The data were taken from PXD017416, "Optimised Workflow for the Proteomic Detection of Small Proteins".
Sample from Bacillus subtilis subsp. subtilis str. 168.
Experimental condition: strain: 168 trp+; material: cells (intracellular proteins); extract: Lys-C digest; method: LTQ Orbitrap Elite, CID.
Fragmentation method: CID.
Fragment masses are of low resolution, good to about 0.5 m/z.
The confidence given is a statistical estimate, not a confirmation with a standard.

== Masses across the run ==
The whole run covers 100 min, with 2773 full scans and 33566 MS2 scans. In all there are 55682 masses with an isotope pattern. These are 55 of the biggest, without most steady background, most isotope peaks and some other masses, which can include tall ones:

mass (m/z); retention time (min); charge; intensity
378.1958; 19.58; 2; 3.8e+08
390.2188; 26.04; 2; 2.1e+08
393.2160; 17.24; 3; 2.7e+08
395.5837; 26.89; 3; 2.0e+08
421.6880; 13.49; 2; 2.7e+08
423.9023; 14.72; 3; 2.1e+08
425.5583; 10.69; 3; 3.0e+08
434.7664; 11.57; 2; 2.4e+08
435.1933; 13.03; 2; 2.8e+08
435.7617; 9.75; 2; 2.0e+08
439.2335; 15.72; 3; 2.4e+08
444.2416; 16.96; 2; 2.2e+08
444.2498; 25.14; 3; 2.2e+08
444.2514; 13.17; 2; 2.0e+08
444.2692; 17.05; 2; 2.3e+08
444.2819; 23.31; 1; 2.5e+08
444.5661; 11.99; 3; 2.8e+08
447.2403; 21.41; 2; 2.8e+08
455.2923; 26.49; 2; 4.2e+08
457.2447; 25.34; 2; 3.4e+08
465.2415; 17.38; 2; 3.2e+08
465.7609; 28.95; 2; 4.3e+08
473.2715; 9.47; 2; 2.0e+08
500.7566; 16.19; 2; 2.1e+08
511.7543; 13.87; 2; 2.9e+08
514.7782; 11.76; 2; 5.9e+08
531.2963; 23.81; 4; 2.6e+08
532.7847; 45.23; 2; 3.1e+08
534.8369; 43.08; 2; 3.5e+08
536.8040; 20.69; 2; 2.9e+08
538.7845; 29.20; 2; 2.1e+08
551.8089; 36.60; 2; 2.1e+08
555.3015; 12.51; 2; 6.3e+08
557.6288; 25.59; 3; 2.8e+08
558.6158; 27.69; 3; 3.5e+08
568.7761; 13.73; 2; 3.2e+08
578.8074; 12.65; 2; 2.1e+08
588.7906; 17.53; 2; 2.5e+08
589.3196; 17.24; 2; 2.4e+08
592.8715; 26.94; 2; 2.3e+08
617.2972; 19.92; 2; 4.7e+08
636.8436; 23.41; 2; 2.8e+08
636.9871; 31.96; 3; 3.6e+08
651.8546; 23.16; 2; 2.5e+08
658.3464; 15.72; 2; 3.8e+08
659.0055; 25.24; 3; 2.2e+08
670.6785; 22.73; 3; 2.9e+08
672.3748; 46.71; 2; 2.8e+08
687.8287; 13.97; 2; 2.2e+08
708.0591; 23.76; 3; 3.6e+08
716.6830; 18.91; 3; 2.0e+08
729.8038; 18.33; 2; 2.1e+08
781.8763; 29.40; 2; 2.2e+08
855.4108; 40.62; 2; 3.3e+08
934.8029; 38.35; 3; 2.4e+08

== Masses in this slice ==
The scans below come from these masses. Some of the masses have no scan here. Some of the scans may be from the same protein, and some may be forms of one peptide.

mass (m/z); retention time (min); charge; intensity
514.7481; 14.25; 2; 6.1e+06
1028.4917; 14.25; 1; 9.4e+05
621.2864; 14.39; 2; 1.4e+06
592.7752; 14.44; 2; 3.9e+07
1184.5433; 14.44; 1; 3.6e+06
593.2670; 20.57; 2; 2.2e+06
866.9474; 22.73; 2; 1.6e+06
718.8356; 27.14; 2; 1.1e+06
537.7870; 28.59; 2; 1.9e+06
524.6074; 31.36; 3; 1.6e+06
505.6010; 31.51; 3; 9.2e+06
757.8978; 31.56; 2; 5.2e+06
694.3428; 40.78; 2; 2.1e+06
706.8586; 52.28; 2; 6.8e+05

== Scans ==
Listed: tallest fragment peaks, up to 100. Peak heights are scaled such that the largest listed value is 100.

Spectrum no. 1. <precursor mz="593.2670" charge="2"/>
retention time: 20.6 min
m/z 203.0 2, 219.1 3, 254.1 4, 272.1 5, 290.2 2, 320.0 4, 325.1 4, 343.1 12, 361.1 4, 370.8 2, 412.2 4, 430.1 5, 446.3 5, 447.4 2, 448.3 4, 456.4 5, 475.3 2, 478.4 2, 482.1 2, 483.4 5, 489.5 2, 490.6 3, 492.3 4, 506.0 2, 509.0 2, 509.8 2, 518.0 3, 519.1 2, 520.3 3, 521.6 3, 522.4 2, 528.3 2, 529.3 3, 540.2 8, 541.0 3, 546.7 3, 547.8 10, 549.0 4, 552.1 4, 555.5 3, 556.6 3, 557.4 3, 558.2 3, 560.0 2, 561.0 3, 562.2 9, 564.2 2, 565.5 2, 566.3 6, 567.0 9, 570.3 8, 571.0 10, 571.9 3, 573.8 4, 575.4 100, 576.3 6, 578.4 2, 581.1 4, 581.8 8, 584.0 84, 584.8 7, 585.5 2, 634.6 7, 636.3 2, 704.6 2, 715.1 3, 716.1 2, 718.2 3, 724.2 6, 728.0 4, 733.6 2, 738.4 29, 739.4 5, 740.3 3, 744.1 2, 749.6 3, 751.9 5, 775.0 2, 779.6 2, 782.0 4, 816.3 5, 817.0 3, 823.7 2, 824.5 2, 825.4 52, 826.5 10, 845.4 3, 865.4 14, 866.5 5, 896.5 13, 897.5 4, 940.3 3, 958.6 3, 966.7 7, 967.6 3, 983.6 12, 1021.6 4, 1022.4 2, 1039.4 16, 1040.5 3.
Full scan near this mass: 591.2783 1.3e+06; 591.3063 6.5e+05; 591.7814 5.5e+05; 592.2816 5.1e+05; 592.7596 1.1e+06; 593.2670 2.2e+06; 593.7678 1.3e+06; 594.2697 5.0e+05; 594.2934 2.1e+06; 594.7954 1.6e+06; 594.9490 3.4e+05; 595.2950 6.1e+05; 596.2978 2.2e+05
First choice: N(+0.98)SSASYEEAVK
Chance of being right: 98%
Source protein: Uncharacterized lipoprotein YcdA (ycdA, O34538)
Assigned peaks: b2 203.0, b3-18 272.1, b3 290.2, b4-18 343.1, b4 361.1, b5-18 430.1, y4 446.3, y4 13C 447.4, y5 575.4, y5 13C 576.3, p-18^2+ 584.0, y6 738.4, y6 13C 739.4, b7 740.3, y7 825.4, y7 13C 826.5, y8 896.5, y8 13C 897.5, b9 940.3, y9 983.6, b10 1039.4, b10 13C 1040.5

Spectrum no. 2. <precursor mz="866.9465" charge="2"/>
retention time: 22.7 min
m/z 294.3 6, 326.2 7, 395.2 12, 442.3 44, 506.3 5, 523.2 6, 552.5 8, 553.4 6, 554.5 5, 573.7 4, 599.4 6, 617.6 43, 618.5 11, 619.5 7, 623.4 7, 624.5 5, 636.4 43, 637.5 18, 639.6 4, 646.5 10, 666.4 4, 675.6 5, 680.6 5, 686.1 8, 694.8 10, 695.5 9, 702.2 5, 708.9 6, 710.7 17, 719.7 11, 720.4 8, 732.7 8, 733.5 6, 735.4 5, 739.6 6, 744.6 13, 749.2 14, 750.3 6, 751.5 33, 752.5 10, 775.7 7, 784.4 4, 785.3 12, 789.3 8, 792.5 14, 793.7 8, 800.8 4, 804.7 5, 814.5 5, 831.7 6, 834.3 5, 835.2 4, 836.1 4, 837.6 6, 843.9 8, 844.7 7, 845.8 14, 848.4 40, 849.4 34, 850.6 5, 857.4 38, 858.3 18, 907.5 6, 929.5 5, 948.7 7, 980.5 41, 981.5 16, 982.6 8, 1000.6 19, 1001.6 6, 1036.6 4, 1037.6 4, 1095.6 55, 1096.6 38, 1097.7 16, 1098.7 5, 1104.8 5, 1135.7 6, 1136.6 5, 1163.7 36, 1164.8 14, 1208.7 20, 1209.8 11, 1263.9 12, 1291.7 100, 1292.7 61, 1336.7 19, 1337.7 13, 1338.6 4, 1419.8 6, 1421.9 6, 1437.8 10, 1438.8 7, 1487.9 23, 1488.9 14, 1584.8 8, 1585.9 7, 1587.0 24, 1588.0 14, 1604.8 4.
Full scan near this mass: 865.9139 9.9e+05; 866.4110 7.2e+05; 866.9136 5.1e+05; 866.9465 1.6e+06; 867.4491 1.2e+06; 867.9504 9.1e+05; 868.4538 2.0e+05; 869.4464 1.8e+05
First choice: GVVEDERGSAYQPVVK
Chance of being right: 98%
Source protein: Penicillin-binding protein 3 (pbpC, P42971)
Assigned peaks: y4 442.3, y5-18 552.5, y11^2+ 617.6, b12^2+ 646.5, y13^2+ 739.6, b14^2+ 744.6, b7 or b15-18^2+ 785.3, y14^2+ 789.3, y7 804.7, a8 814.5, b9 929.5, y9 948.7, b10 1000.6, b10 13C 1001.6, y10 1104.8, a11 1135.7, b11 1163.7, b11 13C 1164.8, b12 1291.7, b12 13C 1292.7, b14 1487.9, b14 13C 1488.9, b15 1587.0, b15 13C 1588.0

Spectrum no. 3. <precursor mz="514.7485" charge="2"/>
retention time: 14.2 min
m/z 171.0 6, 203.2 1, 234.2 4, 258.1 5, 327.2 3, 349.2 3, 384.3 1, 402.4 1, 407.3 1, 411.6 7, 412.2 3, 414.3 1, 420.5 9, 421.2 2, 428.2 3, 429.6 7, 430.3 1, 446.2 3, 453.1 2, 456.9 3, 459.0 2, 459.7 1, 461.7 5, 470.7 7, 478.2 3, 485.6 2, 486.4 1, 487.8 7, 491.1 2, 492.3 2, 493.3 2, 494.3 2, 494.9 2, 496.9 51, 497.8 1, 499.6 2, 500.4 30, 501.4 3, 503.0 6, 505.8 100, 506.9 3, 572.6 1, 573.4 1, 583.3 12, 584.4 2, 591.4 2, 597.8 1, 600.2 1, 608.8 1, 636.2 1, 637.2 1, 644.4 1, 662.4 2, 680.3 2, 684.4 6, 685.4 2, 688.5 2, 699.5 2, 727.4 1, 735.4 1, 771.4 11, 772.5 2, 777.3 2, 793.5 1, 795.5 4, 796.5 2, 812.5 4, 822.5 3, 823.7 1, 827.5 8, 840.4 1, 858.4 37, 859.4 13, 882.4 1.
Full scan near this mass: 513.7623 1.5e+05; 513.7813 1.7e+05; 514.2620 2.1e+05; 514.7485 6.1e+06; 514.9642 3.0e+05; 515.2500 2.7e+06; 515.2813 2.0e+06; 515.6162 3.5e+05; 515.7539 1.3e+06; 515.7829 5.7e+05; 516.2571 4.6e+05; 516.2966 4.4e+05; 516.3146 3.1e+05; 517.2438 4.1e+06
First choice: GLSSTYADSK
Chance of being right: 99%
Source protein: Uncharacterized lipoprotein YcdA (ycdA, O34538)
Assigned peaks: b2 171.0, y2 234.2, b3 258.1, b4-18 327.2, y3 349.2, y4 or y8-18^2+ 420.5, b5-18 428.2, b5 446.2, p-18^2+ 505.8, y5 583.3, y5 13C 584.4, b6-18 591.4, y6 684.4, y6 13C 685.4, y7 771.4, y7 13C 772.5, b8 795.5, b8 13C 796.5, y8 858.4, y8 13C 859.4

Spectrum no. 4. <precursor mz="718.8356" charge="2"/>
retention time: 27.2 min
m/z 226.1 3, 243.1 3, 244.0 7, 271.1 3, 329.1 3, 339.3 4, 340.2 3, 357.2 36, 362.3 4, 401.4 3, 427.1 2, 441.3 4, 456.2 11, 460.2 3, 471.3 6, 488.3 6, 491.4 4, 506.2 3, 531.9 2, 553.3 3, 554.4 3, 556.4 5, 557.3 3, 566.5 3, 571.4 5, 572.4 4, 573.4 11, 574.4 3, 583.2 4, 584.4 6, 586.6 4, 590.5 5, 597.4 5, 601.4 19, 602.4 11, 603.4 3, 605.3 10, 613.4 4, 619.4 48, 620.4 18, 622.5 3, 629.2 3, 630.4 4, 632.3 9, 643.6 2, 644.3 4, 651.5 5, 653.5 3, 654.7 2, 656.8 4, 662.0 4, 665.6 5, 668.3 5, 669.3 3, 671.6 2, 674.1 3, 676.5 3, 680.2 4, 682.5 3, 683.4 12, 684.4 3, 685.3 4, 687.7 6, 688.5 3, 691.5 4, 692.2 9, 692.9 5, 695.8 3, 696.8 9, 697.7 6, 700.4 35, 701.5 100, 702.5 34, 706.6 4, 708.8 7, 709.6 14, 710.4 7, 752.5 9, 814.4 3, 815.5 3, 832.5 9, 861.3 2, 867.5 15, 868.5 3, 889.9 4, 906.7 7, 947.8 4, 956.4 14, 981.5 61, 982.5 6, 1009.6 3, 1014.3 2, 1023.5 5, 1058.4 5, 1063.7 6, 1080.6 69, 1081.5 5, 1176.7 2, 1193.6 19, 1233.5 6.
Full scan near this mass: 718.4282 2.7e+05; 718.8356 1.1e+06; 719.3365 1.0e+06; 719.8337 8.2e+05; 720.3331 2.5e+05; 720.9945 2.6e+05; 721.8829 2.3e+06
First choice: no confident match

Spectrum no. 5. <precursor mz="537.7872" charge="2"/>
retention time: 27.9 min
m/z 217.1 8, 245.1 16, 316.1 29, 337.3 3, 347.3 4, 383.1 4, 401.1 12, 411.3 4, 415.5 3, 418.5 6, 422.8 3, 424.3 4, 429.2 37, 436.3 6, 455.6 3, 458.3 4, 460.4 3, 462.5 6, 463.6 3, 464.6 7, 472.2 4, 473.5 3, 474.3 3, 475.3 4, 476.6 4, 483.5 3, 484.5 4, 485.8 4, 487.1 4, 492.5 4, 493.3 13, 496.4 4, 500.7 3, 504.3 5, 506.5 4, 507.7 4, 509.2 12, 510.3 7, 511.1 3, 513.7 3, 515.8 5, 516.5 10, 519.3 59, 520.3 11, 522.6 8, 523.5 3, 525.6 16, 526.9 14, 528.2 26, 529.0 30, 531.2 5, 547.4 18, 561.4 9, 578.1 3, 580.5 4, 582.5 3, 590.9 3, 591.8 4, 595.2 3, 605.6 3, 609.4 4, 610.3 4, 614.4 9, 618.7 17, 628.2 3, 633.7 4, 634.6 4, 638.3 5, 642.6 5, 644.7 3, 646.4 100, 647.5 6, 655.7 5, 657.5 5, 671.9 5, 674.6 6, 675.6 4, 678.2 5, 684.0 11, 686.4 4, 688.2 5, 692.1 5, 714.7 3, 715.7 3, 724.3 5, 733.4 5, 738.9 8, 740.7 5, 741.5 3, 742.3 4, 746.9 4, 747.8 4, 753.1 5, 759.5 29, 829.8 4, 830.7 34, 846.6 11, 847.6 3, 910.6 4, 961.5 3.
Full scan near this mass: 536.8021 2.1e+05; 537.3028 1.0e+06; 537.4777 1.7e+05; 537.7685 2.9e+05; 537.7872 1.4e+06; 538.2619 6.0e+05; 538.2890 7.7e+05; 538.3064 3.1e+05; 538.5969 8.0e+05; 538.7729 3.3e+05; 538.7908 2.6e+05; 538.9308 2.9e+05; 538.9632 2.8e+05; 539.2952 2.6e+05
First choice: DEAIVEATVK
Chance of being right: 99%
Source protein: Uncharacterized lipoprotein YcdA (ycdA, O34538)
Assigned peaks: b2 245.1, b3 316.1, y3 347.3, a4 401.1, b4 429.2, b5 528.2, p-18^2+ 529.0, y5 547.4, y6 646.4, y6 13C 647.5, y7 759.5, y8 830.7

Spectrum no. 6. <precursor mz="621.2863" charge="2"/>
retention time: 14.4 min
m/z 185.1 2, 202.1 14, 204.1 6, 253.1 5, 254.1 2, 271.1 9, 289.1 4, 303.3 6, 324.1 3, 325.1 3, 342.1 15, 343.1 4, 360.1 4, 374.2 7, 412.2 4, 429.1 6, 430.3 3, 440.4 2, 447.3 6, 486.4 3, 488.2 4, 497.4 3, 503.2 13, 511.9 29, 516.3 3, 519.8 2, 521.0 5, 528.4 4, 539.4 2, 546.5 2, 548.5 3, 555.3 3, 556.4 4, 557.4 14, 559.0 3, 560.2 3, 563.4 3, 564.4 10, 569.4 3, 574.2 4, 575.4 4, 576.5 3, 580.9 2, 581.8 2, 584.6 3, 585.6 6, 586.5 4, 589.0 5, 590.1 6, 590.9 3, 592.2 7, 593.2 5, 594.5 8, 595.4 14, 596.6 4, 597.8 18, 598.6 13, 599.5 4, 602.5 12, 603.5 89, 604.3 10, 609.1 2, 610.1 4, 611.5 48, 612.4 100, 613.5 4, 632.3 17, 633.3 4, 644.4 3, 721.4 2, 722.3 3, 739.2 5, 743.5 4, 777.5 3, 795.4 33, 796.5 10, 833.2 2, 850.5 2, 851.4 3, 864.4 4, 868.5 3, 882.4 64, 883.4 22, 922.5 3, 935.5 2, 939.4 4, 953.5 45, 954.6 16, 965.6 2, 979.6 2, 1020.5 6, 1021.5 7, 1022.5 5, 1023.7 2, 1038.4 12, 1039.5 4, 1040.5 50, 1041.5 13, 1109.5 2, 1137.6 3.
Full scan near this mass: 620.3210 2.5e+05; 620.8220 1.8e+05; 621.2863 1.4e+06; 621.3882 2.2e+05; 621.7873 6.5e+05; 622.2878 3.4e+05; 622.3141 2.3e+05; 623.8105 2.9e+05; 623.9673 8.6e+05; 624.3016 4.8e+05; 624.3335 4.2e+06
First choice: unidentified

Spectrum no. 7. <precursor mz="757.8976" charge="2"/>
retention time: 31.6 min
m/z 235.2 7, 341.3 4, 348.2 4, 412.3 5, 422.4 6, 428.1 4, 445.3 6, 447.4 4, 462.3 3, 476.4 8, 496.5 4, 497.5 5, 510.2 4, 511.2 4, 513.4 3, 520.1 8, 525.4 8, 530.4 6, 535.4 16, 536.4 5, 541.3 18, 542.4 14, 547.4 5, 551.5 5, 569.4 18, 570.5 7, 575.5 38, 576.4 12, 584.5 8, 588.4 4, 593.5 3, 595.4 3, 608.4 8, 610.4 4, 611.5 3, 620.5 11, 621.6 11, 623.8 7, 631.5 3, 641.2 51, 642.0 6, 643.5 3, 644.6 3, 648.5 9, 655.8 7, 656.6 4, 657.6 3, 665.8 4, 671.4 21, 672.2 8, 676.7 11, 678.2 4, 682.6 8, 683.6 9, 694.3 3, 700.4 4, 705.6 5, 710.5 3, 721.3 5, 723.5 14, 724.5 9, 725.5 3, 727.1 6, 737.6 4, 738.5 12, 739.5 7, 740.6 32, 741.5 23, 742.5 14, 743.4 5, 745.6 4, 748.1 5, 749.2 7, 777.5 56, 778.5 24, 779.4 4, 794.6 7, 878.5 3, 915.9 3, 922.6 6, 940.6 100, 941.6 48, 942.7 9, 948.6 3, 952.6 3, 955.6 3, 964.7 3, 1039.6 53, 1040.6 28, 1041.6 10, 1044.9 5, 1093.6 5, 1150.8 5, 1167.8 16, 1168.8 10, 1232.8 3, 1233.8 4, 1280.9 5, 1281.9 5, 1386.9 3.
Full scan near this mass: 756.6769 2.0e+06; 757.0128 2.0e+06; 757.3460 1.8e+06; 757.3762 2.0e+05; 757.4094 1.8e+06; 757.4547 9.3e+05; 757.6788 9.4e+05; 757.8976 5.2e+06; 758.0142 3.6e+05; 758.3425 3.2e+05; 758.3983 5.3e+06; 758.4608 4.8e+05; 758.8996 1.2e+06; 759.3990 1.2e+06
First choice: YALQVYPEEFKK
Chance of being right: 99%
Source protein: Uncharacterized lipoprotein YcdA (ycdA, O34538)
Assigned peaks: b2 235.2, y3 422.4, b4 476.4, a5 547.4, y4 551.5, b5 575.5, b5 13C 576.4, y9^2+ 584.5, y10^2+ 641.2, y11^2+ 676.7, a6 710.5, b6 738.5, b6 13C 739.5, y6 777.5, y6 13C 778.5, y7-18 922.6, y7 940.6, y7 13C 941.6, b8 964.7, y8 1039.6, y8 13C 1040.6, b9 1093.6, y9-17 1150.8, y9 1167.8, y9 13C 1168.8

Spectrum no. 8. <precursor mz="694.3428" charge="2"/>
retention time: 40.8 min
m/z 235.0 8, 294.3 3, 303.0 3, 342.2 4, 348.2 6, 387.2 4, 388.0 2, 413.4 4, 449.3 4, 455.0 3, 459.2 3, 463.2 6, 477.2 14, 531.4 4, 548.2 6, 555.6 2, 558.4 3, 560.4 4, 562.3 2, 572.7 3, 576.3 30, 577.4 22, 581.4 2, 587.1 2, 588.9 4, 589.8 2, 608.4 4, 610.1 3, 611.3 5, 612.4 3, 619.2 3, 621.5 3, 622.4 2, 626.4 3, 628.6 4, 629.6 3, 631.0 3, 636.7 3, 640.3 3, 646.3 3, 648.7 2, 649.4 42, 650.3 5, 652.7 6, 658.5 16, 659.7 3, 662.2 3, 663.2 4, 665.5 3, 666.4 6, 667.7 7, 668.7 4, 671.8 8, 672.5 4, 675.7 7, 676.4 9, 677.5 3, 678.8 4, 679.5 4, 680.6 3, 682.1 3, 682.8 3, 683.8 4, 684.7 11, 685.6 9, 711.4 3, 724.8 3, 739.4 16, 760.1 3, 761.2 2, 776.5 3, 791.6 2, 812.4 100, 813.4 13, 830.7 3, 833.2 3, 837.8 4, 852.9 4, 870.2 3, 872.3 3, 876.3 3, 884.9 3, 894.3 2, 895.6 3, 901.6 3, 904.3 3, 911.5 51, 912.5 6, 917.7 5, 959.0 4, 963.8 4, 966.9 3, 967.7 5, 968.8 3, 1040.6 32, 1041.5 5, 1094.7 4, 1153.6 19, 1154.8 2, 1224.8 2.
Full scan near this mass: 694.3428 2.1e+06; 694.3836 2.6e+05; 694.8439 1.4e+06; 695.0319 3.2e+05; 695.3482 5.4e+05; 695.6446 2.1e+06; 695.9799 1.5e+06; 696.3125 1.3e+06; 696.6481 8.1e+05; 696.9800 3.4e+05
First choice: YALQ(+0.98)VYPEEFK
Chance of being right: 99%
Source protein: Uncharacterized lipoprotein YcdA (ycdA, O34538)
Assigned peaks: y2 294.3, b3 348.2, a4 449.3, b4-18 459.2, b4 477.2, b5 576.3, y5 649.4, y5 13C 650.3, b6 739.4, y6 812.4, y6 13C 813.4, y7 911.5, y7 13C 912.5, y8 1040.6, y8 13C 1041.5, y9 1153.6, y9 13C 1154.8

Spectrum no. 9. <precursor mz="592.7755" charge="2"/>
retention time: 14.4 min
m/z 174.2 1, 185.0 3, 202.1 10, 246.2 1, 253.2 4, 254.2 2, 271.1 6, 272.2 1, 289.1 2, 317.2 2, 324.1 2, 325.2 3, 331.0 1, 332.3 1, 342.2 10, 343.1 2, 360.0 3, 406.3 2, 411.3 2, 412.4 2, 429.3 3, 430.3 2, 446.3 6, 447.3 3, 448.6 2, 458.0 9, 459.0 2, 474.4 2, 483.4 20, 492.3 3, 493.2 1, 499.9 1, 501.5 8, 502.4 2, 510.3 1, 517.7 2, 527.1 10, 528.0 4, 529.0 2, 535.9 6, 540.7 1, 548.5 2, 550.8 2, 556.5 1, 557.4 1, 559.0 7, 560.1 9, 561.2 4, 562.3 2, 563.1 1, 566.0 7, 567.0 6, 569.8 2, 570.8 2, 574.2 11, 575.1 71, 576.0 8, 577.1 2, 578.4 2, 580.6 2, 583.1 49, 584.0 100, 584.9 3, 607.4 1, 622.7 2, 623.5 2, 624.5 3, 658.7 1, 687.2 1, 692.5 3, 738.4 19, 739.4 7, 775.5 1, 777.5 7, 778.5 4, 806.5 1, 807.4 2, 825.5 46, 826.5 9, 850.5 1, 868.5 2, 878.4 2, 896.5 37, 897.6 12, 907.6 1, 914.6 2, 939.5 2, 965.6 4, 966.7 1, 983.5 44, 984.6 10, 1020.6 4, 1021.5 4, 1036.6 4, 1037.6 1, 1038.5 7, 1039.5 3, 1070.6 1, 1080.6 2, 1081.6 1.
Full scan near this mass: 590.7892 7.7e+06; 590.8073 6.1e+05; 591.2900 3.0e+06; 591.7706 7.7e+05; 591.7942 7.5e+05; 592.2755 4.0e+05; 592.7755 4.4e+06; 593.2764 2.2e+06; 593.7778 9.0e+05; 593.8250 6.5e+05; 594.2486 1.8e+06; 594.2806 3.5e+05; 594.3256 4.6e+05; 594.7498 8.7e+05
Compared with scan 1, this peptide measures about 0.98 Da lighter. The peaks in common include scan 1's y4, y6, y7, y8 and y9.
First choice: NSSASYEEAVK
Chance of being right: 99%
Source protein: Uncharacterized lipoprotein YcdA (ycdA, O34538)
Assigned peaks: b2-17 185.0, b2 202.1, b3-18 271.1, b3 289.1, y3 317.2, b4-18 342.2, y4 446.3, b5 447.3, y9-18^2+ 483.4, y9^2+ 492.3, y10-18^2+ 527.1, y10^2+ 535.9, p-18^2+ 584.0, y6 738.4, y7 825.5, y7 13C 826.5, y8 896.5, y8 13C 897.6, y9-18 965.6, y9-18 13C 966.7, y9 983.5, y9 13C 984.6, b10-18 1020.6, b10-17 1021.5, b10 1038.5, b10 13C 1039.5

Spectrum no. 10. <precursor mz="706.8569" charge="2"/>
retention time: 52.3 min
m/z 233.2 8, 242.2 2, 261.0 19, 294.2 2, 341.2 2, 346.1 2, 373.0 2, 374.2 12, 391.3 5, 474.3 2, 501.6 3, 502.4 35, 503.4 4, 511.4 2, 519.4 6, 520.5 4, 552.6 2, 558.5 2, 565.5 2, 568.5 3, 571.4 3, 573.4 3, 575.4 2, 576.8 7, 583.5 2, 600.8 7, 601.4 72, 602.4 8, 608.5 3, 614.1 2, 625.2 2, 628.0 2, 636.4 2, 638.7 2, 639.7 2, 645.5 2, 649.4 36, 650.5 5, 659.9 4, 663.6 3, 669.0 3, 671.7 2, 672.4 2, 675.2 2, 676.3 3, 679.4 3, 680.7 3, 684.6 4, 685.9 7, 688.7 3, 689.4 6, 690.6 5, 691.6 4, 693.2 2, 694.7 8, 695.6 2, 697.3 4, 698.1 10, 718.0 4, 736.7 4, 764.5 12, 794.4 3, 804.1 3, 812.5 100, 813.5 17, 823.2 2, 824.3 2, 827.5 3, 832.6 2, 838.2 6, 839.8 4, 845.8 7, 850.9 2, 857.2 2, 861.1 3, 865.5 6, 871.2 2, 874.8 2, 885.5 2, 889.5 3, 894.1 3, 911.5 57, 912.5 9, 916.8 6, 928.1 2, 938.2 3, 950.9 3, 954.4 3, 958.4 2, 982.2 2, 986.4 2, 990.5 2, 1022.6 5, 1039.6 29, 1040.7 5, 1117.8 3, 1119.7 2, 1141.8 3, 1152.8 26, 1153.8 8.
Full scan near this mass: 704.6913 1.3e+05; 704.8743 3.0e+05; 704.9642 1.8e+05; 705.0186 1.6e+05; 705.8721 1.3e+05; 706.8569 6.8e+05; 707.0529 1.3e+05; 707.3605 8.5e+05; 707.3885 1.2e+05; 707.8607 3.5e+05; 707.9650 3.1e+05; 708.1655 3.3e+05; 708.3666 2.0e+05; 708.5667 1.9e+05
Relative to scan 8, the neutral mass is about 25.03 Da heavier. Shared peaks include that scan's y2, y5, y6 and y7. Shifted by that mass: that scan's b4 to 502.4, b5 to 601.4, b6 to 764.5.
First choice: (+26.02)-YALQVYPEEFK
Chance of being right: 85%
Lower-ranked matches: none of these (confidence 15%)
Source protein: Uncharacterized lipoprotein YcdA (ycdA, O34538)
Assigned peaks: a2 233.2, b2 261.0, y2 294.2, b3 374.2, a4 474.3, b4 502.4, b4 13C 503.4, b5-18 583.5, b5 601.4, b5 13C 602.4, y5 649.4, y5 13C 650.5, p-18^2+ 698.1, b6 764.5, y6 812.5, y6 13C 813.5, y7 911.5, y7 13C 912.5, b8 990.5, y8-17 1022.6, y8 1039.6, y8 13C 1040.7, b9 1119.7, y9 1152.8, y9 13C 1153.8

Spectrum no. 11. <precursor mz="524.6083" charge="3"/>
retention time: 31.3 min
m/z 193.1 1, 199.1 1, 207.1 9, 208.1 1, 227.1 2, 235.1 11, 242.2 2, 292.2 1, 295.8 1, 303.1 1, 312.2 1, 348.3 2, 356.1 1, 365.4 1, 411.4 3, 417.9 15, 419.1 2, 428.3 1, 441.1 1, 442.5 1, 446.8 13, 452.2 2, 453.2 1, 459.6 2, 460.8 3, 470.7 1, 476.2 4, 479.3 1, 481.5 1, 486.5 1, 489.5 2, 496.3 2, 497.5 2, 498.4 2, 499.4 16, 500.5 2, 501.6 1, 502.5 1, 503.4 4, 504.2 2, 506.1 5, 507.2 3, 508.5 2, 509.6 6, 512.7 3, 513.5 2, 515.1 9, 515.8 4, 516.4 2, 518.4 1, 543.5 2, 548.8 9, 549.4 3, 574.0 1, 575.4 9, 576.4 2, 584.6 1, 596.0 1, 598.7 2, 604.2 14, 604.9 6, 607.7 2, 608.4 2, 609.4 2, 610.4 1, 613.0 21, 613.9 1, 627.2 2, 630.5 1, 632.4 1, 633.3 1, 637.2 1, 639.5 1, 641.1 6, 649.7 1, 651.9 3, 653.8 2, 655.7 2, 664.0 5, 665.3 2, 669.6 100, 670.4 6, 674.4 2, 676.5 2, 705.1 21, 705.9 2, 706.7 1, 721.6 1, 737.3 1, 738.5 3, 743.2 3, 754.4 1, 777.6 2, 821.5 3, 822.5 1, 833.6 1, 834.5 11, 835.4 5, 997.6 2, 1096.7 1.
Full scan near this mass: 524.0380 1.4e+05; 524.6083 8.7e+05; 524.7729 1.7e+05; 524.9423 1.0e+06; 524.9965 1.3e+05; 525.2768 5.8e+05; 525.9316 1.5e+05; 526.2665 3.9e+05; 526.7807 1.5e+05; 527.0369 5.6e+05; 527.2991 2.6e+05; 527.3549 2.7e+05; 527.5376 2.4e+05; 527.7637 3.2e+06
First choice: YALQVYPEE(+57.02)FKK
Chance of being right: 30%
Lower-ranked matches: YALQVYPEEFK(+57.02)K (confidence 30%); YALQVYPE(+57.02)EFKK (confidence 5%); none of these (confidence 35%)
Source protein: Uncharacterized lipoprotein YcdA (ycdA, O34538), if the peptide is right
Assigned peaks (top candidate): a2 207.1, b2 235.1, b3 348.3, y6^2+ 417.9, y10^3+ 446.8, b4 476.2, y7^2+ 499.4, y8^2+ 548.8, b5 575.4, b5 13C 576.4, y9-17^2+ or y9-18^2+ 604.2, y4 608.4, y9^2+ 613.0, y10^2+ 669.6, y11^2+ 705.1, b6 738.5, y6 834.5

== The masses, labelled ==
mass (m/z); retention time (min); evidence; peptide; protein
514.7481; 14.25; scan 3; GLSSTYADSK; ycdA
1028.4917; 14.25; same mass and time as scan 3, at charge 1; GLSSTYADSK; ycdA
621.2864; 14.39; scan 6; no label; -
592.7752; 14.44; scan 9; NSSASYEEAVK; ycdA
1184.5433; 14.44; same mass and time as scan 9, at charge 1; NSSASYEEAVK; ycdA
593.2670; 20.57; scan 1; N(+0.98)SSASYEEAVK; ycdA
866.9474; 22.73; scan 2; GVVEDERGSAYQPVVK; pbpC
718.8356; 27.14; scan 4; no label; -
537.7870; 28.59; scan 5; DEAIVEATVK; ycdA
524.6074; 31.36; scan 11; YALQVYPEE(+57.02)FKK (only a guess); ycdA, if the peptide is right
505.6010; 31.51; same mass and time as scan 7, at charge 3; YALQVYPEEFKK; ycdA
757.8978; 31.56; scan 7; YALQVYPEEFKK; ycdA
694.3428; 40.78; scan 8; YALQ(+0.98)VYPEEFK; ycdA
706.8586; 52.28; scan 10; (+26.02)-YALQVYPEEFK; ycdA

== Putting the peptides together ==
- Scans 1, 3, 5, 7, 8, 9 and 10: 5 peptides of Uncharacterized lipoprotein YcdA (ycdA, O34538). These scans cover residues 222-231, 260-269 and 291-313 of its 354 residues. Scan 11 may belong here too.